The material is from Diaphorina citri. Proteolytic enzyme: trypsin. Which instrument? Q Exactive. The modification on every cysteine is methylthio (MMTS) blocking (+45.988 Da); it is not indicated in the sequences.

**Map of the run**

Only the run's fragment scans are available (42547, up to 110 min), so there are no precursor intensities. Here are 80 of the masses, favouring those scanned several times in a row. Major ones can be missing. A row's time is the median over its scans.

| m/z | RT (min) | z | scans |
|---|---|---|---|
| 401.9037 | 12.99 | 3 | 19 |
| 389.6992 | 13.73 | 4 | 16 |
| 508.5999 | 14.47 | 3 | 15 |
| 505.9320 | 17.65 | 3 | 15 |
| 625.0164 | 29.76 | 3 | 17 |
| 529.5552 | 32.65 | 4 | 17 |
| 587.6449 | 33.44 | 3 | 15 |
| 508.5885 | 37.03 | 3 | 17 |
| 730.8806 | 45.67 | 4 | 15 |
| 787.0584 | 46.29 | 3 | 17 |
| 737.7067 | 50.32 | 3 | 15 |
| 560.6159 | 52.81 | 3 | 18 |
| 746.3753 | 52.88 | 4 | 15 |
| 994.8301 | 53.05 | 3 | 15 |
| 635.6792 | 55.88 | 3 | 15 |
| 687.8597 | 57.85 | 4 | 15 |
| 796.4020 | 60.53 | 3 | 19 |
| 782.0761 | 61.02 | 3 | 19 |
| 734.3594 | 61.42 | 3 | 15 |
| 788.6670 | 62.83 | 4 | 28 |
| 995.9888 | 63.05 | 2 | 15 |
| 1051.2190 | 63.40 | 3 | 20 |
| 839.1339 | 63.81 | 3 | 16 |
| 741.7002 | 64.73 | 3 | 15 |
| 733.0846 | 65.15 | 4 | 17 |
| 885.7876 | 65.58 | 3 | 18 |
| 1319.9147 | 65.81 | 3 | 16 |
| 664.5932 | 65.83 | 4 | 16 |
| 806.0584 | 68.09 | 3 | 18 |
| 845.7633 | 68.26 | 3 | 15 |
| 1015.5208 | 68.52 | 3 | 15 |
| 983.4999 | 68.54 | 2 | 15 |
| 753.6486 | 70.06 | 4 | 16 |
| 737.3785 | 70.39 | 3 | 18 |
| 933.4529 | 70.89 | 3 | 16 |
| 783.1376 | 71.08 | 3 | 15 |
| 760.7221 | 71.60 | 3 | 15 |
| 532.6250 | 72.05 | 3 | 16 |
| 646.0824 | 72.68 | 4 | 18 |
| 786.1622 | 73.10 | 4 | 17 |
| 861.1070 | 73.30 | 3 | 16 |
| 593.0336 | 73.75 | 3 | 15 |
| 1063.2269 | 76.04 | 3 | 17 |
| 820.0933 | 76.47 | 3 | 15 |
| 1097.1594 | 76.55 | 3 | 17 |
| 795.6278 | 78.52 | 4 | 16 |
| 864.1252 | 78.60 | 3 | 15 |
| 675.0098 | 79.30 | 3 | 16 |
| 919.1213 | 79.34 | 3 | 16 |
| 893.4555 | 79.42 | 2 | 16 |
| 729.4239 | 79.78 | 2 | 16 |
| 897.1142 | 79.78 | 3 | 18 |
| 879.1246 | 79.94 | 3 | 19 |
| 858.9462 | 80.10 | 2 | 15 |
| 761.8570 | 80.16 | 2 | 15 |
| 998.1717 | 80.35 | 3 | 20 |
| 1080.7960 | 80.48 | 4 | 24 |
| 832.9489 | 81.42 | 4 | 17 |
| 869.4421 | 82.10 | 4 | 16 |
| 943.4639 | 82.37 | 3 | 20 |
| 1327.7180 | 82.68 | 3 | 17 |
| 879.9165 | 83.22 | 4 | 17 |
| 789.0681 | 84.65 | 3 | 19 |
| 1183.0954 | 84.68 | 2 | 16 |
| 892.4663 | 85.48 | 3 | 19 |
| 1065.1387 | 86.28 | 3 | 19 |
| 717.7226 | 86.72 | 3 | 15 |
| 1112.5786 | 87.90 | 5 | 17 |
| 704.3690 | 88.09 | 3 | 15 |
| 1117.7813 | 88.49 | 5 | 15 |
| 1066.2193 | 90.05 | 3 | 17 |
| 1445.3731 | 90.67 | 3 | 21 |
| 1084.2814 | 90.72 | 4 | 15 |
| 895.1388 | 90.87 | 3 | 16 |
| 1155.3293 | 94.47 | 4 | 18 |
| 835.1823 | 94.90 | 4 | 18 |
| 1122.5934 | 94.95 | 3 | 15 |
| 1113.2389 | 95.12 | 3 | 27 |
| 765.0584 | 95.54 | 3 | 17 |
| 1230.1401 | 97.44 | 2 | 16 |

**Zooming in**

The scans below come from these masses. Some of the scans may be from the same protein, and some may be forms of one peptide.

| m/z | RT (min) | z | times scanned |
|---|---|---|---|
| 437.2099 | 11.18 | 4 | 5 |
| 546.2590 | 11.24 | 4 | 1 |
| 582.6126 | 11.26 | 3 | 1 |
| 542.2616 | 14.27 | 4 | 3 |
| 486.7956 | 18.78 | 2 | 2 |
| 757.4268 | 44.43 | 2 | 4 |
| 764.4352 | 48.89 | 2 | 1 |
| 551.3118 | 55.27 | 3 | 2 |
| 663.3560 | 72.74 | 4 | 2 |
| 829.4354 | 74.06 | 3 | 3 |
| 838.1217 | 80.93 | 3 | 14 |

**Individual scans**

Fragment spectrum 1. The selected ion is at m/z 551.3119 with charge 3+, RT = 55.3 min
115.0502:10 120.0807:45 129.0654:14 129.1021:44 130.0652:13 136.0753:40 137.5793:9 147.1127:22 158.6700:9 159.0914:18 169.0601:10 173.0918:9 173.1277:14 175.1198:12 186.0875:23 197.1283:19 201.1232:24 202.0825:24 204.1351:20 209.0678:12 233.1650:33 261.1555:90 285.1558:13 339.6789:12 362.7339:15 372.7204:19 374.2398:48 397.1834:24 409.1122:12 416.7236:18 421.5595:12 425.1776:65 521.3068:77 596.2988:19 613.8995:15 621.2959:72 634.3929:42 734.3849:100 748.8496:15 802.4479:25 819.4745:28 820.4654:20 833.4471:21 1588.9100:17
Peak annotations:
* 147.1127 = y1
* 204.1351 = y2
* 261.1555 = y3
* 374.2398 = y4
* 521.3068 = y5
* 634.3929 = y6
* 819.4745 = y8
* 425.1776 = b4
* 621.2959 = b6
* 734.3849 = b7
* 833.4471 = b8
* 129.1021 = y1-H2O
* 802.4479 = y8-NH3
* 397.1834 = a4
* 115.0502 = int. GG
* 173.0918 = int. TA
* 186.0875 = int. GQ
* 197.1283 = int. PV
* 285.1558 = int. VGQ
* 120.0807 = F immonium
Best match: DTAHPVLVGQIFLGGK (confidence 99%)
Protein: Methanethiol oxidase-like (LOC103523842, A0A1S3DSD8)

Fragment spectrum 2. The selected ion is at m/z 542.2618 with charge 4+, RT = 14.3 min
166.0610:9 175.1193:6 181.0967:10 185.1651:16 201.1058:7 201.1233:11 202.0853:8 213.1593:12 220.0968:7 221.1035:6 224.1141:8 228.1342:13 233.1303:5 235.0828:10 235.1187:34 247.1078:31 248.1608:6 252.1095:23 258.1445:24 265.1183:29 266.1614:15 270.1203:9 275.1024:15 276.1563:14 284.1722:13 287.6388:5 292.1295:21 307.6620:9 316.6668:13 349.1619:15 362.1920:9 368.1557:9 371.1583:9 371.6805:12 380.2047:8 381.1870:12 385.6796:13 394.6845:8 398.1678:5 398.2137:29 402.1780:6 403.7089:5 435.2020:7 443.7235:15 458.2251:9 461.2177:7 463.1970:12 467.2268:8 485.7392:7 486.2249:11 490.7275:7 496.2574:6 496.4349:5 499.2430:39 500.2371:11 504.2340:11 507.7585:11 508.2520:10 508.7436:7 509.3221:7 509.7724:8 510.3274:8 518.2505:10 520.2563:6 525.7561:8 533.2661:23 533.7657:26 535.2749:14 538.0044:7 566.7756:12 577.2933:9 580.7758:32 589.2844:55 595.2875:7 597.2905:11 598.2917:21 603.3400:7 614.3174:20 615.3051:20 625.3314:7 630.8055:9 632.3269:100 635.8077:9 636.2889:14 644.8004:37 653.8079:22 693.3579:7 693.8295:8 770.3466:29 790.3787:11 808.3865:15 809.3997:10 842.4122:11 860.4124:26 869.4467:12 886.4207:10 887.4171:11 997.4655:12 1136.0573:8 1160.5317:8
Peak annotations:
* 284.1722 = y2
* 398.2137 = y3
* 535.2749 = y4
* 632.3269 = y5
* 316.6668 = y5++
* 860.4124 = y7
* 394.6845 = b6++
* 887.4171 = b7
* 508.2520 = b8++
* 653.8079 = b10++
* 266.1614 = y2-H2O
* 380.2047 = y3-H2O
* 381.1870 = y3-NH3
* 518.2505 = y4-NH3
* 615.3051 = y5-NH3
* 486.2249 = y8-NH3++
* 275.1024 = b2-H2O
* 770.3466 = b6-H2O
* 385.6796 = b6-H2O++
* 997.4655 = b8-H2O
* 499.2430 = b8-H2O++
* 1160.5317 = b9-H2O
* 580.7758 = b9-H2O++
* 644.8004 = b10-H2O++
* 693.8295 = b11-NH3++
* 265.1183 = a2
* 538.0044 = precursor-NH3++++
* 349.1619 = int. PHN
* 368.1557 = int. TEH
* 467.2268 = int. TEHV
Best match: EYKTEHVQYQPMPHNHK (confidence 99%)
Protein: L-glutamate gamma-semialdehyde dehydrogenase (LOC103514504, A0A3Q0J968)

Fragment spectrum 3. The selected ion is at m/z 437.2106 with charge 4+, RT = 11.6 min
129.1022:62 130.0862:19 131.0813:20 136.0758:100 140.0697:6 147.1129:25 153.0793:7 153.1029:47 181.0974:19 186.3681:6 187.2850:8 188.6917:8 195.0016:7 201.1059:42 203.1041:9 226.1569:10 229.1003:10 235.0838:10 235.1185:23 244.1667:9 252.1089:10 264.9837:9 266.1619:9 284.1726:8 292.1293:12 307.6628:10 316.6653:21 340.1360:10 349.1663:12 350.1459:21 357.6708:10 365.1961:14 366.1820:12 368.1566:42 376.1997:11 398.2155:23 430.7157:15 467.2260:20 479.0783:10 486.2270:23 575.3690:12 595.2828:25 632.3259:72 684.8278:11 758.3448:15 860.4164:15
Compared with scan 2, this peptide measures about 420.20 Da lighter. The peaks in common include that scan's y2, y3, y5, y5++ and y7.
Peak annotations:
* 147.1129 = y1
* 284.1726 = y2
* 398.2155 = y3
* 632.3259 = y5
* 316.6653 = y5++
* 860.4164 = y7
* 430.7157 = y7++
* 368.1566 = b3
* 467.2260 = b4
* 595.2828 = b5
* 758.3448 = b6
* 129.1022 = y1-H2O
* 130.0862 = y1-NH3
* 266.1619 = y2-H2O
* 486.2270 = y8-NH3++
* 350.1459 = b3-H2O
* 203.1041 = a2
* 201.1059 = int. PM-CO
* 229.1003 = int. PM
* 235.1185 = int. PH
* 252.1089 = int. HN
* 292.1293 = int. QY
* 365.1961 = int. HVQ
* 136.0758 = Y immonium
Best match: TEHVQYQPMPHNHK (confidence 99%)
Protein: L-glutamate gamma-semialdehyde dehydrogenase (LOC103514504, A0A3Q0J968)

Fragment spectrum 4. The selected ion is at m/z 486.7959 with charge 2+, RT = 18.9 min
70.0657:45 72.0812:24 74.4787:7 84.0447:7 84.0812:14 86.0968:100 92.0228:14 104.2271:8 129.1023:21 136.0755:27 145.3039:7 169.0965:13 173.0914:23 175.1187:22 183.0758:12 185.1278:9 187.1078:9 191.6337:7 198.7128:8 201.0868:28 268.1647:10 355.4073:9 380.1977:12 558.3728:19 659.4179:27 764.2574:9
Peak annotations:
* 175.1187 = y1
* 558.3728 = y5
* 659.4179 = y6
* 201.0868 = b2
* 183.0758 = b2-H2O
* 173.0914 = a2
* 185.1278 = int. AI
* 84.0447 = E-H2O immonium
* 84.0812 = K-NH3 immonium
* 86.0968 = L/I immonium
Best match: EAITAALKR (confidence 99%)
Protein: L-glutamate gamma-semialdehyde dehydrogenase (LOC103514504, A0A3Q0J968)

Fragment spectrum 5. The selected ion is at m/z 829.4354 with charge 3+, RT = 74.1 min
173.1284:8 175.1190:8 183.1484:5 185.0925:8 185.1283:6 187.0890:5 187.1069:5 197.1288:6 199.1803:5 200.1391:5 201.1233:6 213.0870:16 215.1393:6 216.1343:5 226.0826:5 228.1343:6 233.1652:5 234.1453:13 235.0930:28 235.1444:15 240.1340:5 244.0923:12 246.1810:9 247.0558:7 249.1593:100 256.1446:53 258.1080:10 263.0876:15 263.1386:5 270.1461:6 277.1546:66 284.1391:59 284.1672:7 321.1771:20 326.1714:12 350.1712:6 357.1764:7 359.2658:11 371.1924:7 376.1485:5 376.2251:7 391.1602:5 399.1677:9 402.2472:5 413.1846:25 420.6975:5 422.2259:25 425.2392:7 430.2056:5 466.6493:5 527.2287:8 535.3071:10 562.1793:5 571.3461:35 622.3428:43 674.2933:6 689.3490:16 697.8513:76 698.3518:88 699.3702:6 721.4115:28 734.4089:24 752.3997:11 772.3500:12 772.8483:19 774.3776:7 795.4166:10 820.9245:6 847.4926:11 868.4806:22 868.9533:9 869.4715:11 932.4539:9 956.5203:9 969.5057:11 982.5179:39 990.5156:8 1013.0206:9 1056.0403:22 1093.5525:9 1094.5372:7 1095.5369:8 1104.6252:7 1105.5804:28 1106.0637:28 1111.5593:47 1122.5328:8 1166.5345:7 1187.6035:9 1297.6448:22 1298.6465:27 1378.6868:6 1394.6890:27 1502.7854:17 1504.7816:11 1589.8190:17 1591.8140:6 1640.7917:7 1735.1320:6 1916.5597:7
Peak annotations:
* 246.1810 = y2
* 359.2658 = y3
* 571.3461 = y5
* 734.4089 = y6
* 847.4926 = y7
* 1104.6252 = y9
* 1502.7854 = y12
* 1589.8190 = y13
* 795.4166 = y13++
* 868.9533 = y14++
* 1056.0403 = y18++
* 1105.5804 = y19++
* 277.1546 = b2
* 376.2251 = b3
* 249.1593 = a2
* 326.1714 = int. PDL
* 350.1712 = int. YVS
* 376.1485 = int. YPD
* 399.1677 = int. PWD
* 425.2392 = int. PDLV
* 430.2056 = int. WDK
Best match: IYVSSSLFSPWDKEIYPDLVK (confidence 99%)
Protein: Methanethiol oxidase-like (LOC103523842, A0A1S3DSD8)
Apparently also in the isolation window: ICPWENFVSLTSSK/2 at m/z 828.89, with y2 234.1453, b2 263.0876, y3 321.1771, y4 422.2259, y5 535.3071, y6 622.3428, y7 721.4115, y8 868.4806, y9 982.5179, y10 1111.5593, y11 1297.6448, y12 1394.6890

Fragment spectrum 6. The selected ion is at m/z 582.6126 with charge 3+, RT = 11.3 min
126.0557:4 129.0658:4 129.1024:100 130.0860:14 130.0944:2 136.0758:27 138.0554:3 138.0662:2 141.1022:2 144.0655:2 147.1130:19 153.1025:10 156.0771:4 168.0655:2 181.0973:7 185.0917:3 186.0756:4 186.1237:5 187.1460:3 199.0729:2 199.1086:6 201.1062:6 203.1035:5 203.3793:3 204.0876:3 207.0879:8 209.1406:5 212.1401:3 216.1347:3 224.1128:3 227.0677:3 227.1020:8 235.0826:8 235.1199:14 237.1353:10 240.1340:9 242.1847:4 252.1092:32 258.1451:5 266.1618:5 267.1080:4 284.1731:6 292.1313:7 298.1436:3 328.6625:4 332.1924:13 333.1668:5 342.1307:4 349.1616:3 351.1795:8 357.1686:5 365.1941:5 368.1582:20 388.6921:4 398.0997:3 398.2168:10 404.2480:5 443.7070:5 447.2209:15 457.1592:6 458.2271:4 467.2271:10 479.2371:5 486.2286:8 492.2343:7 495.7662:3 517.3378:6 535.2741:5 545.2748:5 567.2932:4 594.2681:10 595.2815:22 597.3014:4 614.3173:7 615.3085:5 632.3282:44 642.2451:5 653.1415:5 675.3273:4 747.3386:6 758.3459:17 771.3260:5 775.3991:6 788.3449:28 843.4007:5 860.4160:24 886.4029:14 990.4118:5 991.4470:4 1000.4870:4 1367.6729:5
The same neutral mass as scan 3, at another charge and at about the same time. Shared peaks include that scan's b4, b5, b6, y1, y2, y3, y5 and y7.
Peak annotations:
* 147.1130 = y1
* 284.1731 = y2
* 398.2168 = y3
* 535.2741 = y4
* 632.3282 = y5
* 860.4160 = y7
* 368.1582 = b3
* 467.2271 = b4
* 595.2815 = b5
* 298.1436 = b5++
* 758.3459 = b6
* 886.4029 = b7
* 443.7070 = b7++
* 492.2343 = b8++
* 129.1024 = y1-H2O
* 130.0860 = y1-NH3
* 266.1618 = y2-H2O
* 615.3085 = y5-NH3
* 843.4007 = y7-NH3
* 486.2286 = y8-NH3++
* 203.1035 = a2
* 567.2932 = a5
* 349.1616 = int. PHN
* 365.1941 = int. HVQ
* 136.0758 = Y immonium
Best match: TEHVQYQPMPHNHK (confidence 99%)
Protein: L-glutamate gamma-semialdehyde dehydrogenase (LOC103514504, A0A3Q0J968)

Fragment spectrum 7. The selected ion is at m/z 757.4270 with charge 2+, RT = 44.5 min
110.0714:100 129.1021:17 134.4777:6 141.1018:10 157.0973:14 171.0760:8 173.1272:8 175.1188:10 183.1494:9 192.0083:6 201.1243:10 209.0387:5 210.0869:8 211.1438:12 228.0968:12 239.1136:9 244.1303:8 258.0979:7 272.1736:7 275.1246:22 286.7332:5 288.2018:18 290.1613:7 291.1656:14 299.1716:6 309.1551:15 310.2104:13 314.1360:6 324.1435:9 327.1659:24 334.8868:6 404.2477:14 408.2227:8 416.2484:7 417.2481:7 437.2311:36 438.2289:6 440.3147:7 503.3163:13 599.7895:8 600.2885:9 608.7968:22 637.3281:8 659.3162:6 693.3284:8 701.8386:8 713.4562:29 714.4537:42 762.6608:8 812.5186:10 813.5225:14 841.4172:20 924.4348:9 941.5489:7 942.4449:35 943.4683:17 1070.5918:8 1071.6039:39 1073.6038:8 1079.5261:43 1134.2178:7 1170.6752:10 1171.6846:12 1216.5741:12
Peak annotations:
* 291.1656 = y3
* 404.2477 = y4
* 503.3163 = y5
* 713.4562 = y7
* 812.5186 = y8
* 941.5489 = y9
* 1070.5918 = y10
* 157.0973 = b2
* 244.1303 = b3
* 327.1659 = b4-H2O
* 129.1021 = a2
Best match: VGSTVEEVPIVIGSK (confidence 99%)
Protein: L-glutamate gamma-semialdehyde dehydrogenase (LOC103514504, A0A3Q0J968)

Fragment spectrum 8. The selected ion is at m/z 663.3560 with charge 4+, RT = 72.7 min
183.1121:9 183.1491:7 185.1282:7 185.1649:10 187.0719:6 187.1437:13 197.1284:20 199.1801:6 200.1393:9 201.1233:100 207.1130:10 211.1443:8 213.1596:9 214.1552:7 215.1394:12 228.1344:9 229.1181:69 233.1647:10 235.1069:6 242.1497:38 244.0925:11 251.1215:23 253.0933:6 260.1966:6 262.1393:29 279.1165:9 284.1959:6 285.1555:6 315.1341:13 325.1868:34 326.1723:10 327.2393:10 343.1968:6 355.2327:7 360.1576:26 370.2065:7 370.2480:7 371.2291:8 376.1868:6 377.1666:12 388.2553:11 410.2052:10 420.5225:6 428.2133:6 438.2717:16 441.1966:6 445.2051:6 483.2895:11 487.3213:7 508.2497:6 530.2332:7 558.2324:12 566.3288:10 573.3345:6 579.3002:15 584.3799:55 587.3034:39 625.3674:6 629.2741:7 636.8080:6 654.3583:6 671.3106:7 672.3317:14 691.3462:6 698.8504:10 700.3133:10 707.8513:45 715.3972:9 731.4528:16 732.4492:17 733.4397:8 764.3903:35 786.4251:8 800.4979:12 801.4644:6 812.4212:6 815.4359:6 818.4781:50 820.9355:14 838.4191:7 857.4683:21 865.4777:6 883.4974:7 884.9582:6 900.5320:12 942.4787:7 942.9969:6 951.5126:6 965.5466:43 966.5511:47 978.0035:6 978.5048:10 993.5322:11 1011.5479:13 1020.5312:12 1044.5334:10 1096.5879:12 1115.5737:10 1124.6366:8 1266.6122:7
Peak annotations: nothing assigned
Best match: no peptide assigned
Part of the spectrum fits: IGALQTLADQLIAADHYAAKPIDDK/4 at m/z 663.61, with b3 242.1497, y2 262.1393, b4 355.2327, y3 377.1666, b5 483.2895, y5 587.3034, y6 715.3972, y8 857.4683, b10 1011.5479, y9 1020.5312, b11 1124.6366

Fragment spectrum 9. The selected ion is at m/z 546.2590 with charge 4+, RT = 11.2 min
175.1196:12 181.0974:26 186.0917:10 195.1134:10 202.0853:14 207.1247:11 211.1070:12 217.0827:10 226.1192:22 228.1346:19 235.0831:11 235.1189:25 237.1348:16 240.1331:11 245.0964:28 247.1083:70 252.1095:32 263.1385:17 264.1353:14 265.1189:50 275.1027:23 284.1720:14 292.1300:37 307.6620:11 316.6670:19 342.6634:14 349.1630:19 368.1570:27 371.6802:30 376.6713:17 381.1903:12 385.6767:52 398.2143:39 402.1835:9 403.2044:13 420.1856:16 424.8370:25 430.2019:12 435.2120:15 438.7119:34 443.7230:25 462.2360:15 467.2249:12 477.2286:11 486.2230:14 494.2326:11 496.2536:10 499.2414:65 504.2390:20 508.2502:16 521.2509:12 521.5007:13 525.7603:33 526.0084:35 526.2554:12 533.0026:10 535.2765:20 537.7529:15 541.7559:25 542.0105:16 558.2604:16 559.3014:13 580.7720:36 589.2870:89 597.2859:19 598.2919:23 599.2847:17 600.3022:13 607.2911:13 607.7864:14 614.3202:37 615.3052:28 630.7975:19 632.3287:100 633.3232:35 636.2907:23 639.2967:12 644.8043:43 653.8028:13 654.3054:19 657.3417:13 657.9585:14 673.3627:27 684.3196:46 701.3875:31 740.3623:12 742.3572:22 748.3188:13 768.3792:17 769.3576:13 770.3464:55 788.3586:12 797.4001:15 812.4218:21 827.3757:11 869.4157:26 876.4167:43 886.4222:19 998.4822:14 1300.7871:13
Relative to scan 2, this peptide measures about 15.99 Da heavier. Recurring here: scan 2's b8++, b10++, y2, y3, y4, y5 and y5++. Shifted by that mass: scan 2's y7 to 876.4167.
Peak annotations:
* 284.1720 = y2
* 398.2143 = y3
* 535.2765 = y4
* 632.3287 = y5
* 316.6670 = y5++
* 876.4167 = y7
* 438.7119 = y7++
* 211.1070 = b3++
* 788.3586 = b6
* 508.2502 = b8++
* 653.8028 = b10++
* 381.1903 = y3-NH3
* 615.3052 = y5-NH3
* 812.4218 = y7-CH4SO
* 430.2019 = y7-NH3++
* 494.2326 = y8-NH3++
* 275.1027 = b2-H2O
* 403.2044 = b3-H2O
* 504.2390 = b4-H2O
* 770.3464 = b6-H2O
* 385.6767 = b6-H2O++
* 869.4157 = b7-H2O
* 435.2120 = b7-H2O++
* 499.2414 = b8-H2O++
* 580.7720 = b9-H2O++
* 644.8043 = b10-H2O++
* 265.1189 = a2
* 541.7559 = precursor-H2O++++
* 542.0105 = precursor-NH3++++
* 349.1630 = int. PHN
* 368.1570 = int. TEH
* 420.1856 = int. QYQ
* 467.2249 = int. TEHV
* 486.2230 = int. PHNH
* 496.2536 = int. KTEH
* 654.3054 = b10++ 13C
Best match: EYKTEHVQYQPM(ox)PHNHK (confidence 99%)
Protein: L-glutamate gamma-semialdehyde dehydrogenase (LOC103514504, A0A3Q0J968)

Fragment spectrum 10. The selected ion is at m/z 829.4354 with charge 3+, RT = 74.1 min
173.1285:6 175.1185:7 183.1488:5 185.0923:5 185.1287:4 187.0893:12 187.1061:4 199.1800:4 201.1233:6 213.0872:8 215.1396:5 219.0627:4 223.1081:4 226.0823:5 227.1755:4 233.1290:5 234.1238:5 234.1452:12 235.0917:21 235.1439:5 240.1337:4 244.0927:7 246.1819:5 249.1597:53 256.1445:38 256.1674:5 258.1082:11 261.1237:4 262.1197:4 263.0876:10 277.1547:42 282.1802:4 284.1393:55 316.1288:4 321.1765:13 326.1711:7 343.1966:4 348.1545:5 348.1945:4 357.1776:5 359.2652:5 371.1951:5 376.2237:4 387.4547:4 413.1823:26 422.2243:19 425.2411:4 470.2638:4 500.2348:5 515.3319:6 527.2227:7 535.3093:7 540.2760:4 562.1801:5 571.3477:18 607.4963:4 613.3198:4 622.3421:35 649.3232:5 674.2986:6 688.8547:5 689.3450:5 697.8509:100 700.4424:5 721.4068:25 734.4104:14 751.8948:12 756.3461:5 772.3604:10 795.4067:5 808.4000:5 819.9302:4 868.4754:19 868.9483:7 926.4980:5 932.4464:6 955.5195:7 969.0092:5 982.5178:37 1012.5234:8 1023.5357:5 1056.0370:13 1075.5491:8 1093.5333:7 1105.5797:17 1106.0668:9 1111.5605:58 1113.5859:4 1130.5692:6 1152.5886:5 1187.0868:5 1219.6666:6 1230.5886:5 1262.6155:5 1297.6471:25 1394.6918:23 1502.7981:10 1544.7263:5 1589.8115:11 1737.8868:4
Same precursor as scan 5 and at about the same time. The peaks in common include scan 5's y5, y6, y12, y13, y13++, y14++, y18++ and y19++.
Peak annotations:
* 246.1819 = y2
* 359.2652 = y3
* 571.3477 = y5
* 734.4104 = y6
* 1219.6666 = y10
* 1502.7981 = y12
* 751.8948 = y12++
* 1589.8115 = y13
* 795.4067 = y13++
* 868.9483 = y14++
* 969.0092 = y16++
* 1012.5234 = y17++
* 1056.0370 = y18++
* 1105.5797 = y19++
* 277.1547 = b2
* 376.2237 = b3
* 249.1597 = a2
* 326.1711 = int. PDL
* 348.1945 = int. SLF
* 425.2411 = int. PDLV
Best match: IYVSSSLFSPWDKEIYPDLVK (confidence 99%)
Protein: Methanethiol oxidase-like (LOC103523842, A0A1S3DSD8)
Apparently also in the isolation window: ICPWENFVSLTSSK/2 at m/z 828.89, with y2 234.1452, b2 263.0876, y3 321.1765, y4 422.2243, y5 535.3093, y6 622.3421, y7 721.4068, y8 868.4754, y9 982.5178, y10 1111.5605, y11 1297.6471, y12 1394.6918

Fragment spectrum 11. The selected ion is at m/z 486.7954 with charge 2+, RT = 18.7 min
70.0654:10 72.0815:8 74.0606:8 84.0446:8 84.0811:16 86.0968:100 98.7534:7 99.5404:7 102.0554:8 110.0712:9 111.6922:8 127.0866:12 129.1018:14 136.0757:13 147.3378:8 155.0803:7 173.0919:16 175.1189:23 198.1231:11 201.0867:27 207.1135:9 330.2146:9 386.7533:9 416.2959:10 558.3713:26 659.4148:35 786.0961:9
The same precursor as scan 4 and at about the same time. Shared peaks include scan 4's b2, y1, y5 and y6.
Peak annotations:
* 175.1189 = y1
* 416.2959 = y3
* 558.3713 = y5
* 659.4148 = y6
* 330.2146 = y6++
* 386.7533 = y7++
* 201.0867 = b2
* 102.0554 = a1
* 173.0919 = a2
* 74.0606 = T immonium
* 84.0446 = E-H2O immonium
* 84.0811 = K-NH3 immonium
* 86.0968 = L/I immonium
Best match: EAITAALKR (confidence 99%)
Protein: L-glutamate gamma-semialdehyde dehydrogenase (LOC103514504, A0A3Q0J968)

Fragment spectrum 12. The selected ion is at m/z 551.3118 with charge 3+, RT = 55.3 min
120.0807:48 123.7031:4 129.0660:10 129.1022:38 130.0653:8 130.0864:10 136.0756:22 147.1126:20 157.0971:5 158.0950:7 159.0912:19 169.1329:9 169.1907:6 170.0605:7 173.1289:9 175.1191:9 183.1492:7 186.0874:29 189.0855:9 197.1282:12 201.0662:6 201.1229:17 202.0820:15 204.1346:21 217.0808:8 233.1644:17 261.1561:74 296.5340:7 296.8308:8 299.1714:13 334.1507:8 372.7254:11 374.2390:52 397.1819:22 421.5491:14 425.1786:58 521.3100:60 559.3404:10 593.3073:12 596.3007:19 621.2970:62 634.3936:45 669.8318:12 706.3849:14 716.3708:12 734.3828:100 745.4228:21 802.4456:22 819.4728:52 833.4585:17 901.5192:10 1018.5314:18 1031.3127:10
The same precursor as scan 1 and at about the same time. Recurring here: scan 1's b8, y1, y2, y3, y4, y5, y6 and y8.
Peak annotations:
* 147.1126 = y1
* 204.1346 = y2
* 261.1561 = y3
* 374.2390 = y4
* 521.3100 = y5
* 634.3936 = y6
* 819.4728 = y8
* 217.0808 = b2
* 425.1786 = b4
* 621.2970 = b6
* 734.3828 = b7
* 833.4585 = b8
* 1018.5314 = b10
* 129.1022 = y1-H2O
* 130.0864 = y1-NH3
* 745.4228 = y7-NH3
* 802.4456 = y8-NH3
* 901.5192 = y9-NH3
* 716.3708 = b7-H2O
* 189.0855 = a2
* 397.1819 = a4
* 593.3073 = a6
* 706.3849 = a7
* 157.0971 = int. VG
* 169.1329 = int. PV-CO
* 186.0874 = int. GQ
* 197.1282 = int. PV
* 299.1714 = int. GQI
* 120.0807 = F immonium
Best match: DTAHPVLVGQIFLGGK (confidence 99%)
Protein: Methanethiol oxidase-like (LOC103523842, A0A1S3DSD8)

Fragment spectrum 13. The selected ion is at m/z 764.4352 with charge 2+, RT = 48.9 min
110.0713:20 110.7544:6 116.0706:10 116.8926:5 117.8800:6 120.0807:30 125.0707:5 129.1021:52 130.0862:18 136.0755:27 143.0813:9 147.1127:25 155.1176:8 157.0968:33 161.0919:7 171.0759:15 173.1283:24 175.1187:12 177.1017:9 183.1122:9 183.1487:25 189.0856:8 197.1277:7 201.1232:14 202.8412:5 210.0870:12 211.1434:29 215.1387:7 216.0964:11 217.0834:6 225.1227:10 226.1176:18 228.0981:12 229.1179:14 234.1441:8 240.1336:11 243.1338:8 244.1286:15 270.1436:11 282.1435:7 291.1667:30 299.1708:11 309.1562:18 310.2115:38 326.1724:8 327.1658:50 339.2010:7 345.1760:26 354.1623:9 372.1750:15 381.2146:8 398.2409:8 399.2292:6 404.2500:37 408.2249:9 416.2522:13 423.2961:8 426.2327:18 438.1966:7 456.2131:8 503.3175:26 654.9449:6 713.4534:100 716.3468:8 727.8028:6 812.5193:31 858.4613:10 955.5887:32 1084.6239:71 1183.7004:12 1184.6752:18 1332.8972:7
Compared with scan 7, this peptide measures about 14.02 Da heavier. Recurring here: that scan's b2, b3, y3, y4, y5, y7 and y8. Moved by the same mass: scan 7's y10 to 1084.6239.
Peak annotations:
* 147.1127 = y1
* 234.1441 = y2
* 291.1667 = y3
* 404.2500 = y4
* 503.3175 = y5
* 713.4534 = y7
* 812.5193 = y8
* 955.5887 = y9
* 1084.6239 = y10
* 1183.7004 = y11
* 157.0968 = b2
* 244.1286 = b3
* 345.1760 = b4
* 716.3468 = b7
* 130.0862 = y1-NH3
* 226.1176 = b3-H2O
* 327.1658 = b4-H2O
* 426.2327 = b5-H2O
* 129.1021 = a2
* 161.0919 = int. ST-CO
* 171.0759 = int. ST-H2O
* 173.1283 = int. TV-CO
* 183.1122 = int. TV-H2O
* 183.1487 = int. PI-CO
* 189.0856 = int. ST
* 197.1277 = int. VP
* 201.1232 = int. TV
* 211.1434 = int. PI
* 215.1387 = int. E(me)V-CO
* 225.1227 = int. E(me)V-H2O
* 229.1179 = int. VE
* 243.1338 = int. E(me)V
* 310.2115 = int. VPI
* 354.1623 = int. VEE(me)-H2O
* 372.1750 = int. VEE(me)
* 423.2961 = int. PIVI
Best match: VGSTVEE(me)VPIVIGSK (confidence 85%)
Protein: L-glutamate gamma-semialdehyde dehydrogenase (LOC103514504, A0A3Q0J968)

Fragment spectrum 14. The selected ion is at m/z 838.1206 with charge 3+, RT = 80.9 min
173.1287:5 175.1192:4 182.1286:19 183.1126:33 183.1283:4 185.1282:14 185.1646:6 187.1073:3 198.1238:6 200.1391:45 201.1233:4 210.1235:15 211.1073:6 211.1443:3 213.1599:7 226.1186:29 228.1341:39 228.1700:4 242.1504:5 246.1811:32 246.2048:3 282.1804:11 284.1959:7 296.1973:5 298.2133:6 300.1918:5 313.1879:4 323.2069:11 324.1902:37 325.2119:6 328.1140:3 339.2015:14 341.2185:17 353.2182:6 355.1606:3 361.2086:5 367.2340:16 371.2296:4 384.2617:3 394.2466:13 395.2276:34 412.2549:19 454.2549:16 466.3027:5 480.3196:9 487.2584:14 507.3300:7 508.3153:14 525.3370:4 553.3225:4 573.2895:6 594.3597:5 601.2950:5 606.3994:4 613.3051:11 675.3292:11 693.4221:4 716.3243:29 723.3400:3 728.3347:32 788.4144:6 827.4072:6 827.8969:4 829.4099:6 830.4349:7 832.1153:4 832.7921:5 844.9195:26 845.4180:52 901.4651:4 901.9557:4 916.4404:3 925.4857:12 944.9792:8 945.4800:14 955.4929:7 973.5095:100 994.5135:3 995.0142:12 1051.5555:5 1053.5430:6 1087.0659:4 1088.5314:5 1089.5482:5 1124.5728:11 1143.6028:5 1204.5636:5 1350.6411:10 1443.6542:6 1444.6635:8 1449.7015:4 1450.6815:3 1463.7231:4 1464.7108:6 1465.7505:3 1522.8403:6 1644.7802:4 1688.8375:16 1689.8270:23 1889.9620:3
Peak annotations: nothing assigned
Best match: none found

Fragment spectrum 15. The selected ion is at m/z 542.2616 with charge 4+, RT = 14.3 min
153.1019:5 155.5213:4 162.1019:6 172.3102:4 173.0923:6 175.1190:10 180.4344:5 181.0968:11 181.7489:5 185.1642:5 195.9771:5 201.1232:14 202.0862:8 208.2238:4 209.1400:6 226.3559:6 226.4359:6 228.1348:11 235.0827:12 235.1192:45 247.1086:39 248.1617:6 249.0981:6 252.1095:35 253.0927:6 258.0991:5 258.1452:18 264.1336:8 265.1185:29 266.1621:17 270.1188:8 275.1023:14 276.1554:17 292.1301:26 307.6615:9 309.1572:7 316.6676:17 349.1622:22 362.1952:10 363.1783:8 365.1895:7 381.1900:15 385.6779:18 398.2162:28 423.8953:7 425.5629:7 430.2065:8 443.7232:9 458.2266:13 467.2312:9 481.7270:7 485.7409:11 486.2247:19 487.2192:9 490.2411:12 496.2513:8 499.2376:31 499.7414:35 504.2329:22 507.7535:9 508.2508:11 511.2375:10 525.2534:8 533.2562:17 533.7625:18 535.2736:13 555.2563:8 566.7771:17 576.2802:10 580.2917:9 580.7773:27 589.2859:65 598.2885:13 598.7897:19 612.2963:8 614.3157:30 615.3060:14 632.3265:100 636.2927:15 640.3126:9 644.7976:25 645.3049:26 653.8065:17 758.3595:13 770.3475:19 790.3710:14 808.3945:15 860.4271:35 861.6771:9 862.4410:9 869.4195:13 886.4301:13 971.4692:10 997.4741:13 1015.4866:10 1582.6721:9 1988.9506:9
The same precursor as scan 2 and at about the same time. Shared peaks include that scan's b8++, b10++, y3, y4, y5, y5++ and y7.
Peak annotations:
* 398.2162 = y3
* 535.2736 = y4
* 632.3265 = y5
* 316.6676 = y5++
* 860.4271 = y7
* 576.2802 = y9++
* 640.3126 = y10++
* 758.3595 = y12++
* 1015.4866 = b8
* 508.2508 = b8++
* 653.8065 = b10++
* 266.1621 = y2-H2O
* 381.1900 = y3-NH3
* 615.3060 = y5-NH3
* 971.4692 = y8-NH3
* 486.2247 = y8-NH3++
* 275.1023 = b2-H2O
* 770.3475 = b6-H2O
* 385.6779 = b6-H2O++
* 869.4195 = b7-H2O
* 997.4741 = b8-H2O
* 499.2376 = b8-H2O++
* 499.7414 = b8-NH3++
* 580.7773 = b9-H2O++
* 644.7976 = b10-H2O++
* 645.3049 = b10-NH3++
* 265.1185 = a2
* 349.1622 = int. PHN
* 496.2513 = int. KTEH
Best match: EYKTEHVQYQPMPHNHK (confidence 90%)
Protein: L-glutamate gamma-semialdehyde dehydrogenase (LOC103514504, A0A3Q0J968)

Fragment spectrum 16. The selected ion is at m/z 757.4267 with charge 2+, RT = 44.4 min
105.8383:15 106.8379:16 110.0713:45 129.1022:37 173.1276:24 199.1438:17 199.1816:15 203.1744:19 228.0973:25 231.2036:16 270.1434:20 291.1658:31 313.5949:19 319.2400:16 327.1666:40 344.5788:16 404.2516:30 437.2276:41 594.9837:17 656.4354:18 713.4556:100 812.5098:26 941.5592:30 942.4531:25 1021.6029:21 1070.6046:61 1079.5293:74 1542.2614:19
Same precursor as scan 7 and at about the same time. Recurring here: scan 7's y3, y4, y7, y8, y9 and y10.
Peak annotations:
* 291.1658 = y3
* 404.2516 = y4
* 713.4556 = y7
* 812.5098 = y8
* 941.5592 = y9
* 1070.6046 = y10
* 327.1666 = b4-H2O
* 129.1022 = a2
Best match: VGSTVEEVPIVIGSK (confidence 90%)
Protein: L-glutamate gamma-semialdehyde dehydrogenase (LOC103514504, A0A3Q0J968)

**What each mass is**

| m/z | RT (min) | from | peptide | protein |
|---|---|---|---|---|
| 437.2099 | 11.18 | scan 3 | TEHVQYQPMPHNHK | L-glutamate gamma-semialdehyde dehydrogenase (A0A3Q0J968) |
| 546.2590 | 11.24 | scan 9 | EYKTEHVQYQPM(ox)PHNHK | L-glutamate gamma-semialdehyde dehydrogenase (A0A3Q0J968) |
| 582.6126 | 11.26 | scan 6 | TEHVQYQPMPHNHK | L-glutamate gamma-semialdehyde dehydrogenase (A0A3Q0J968) |
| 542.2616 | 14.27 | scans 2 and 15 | EYKTEHVQYQPMPHNHK | L-glutamate gamma-semialdehyde dehydrogenase (A0A3Q0J968) |
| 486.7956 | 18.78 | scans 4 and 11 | EAITAALKR | L-glutamate gamma-semialdehyde dehydrogenase (A0A3Q0J968) |
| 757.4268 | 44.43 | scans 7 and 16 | VGSTVEEVPIVIGSK | L-glutamate gamma-semialdehyde dehydrogenase (A0A3Q0J968) |
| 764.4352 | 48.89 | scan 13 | VGSTVEE(me)VPIVIGSK | L-glutamate gamma-semialdehyde dehydrogenase (A0A3Q0J968) |
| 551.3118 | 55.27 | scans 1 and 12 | DTAHPVLVGQIFLGGK | Methanethiol oxidase-like (A0A1S3DSD8) |
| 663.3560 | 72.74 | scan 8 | unknown | - |
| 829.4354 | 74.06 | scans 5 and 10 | IYVSSSLFSPWDKEIYPDLVK | Methanethiol oxidase-like (A0A1S3DSD8) |
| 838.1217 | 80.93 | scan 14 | unknown | - |

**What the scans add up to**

- Scans 1, 5, 10 and 12: 2 peptides of Methanethiol oxidase-like (LOC103523842, A0A1S3DSD8). These scans cover residues 31-46 and 91-111 of its 111 residues.
- Scans 2, 3, 4, 6, 7, 9, 11, 13, 15 and 16: 4 peptides of L-glutamate gamma-semialdehyde dehydrogenase (LOC103514504, A0A3Q0J968). These scans cover residues 33-73 of its 543 residues.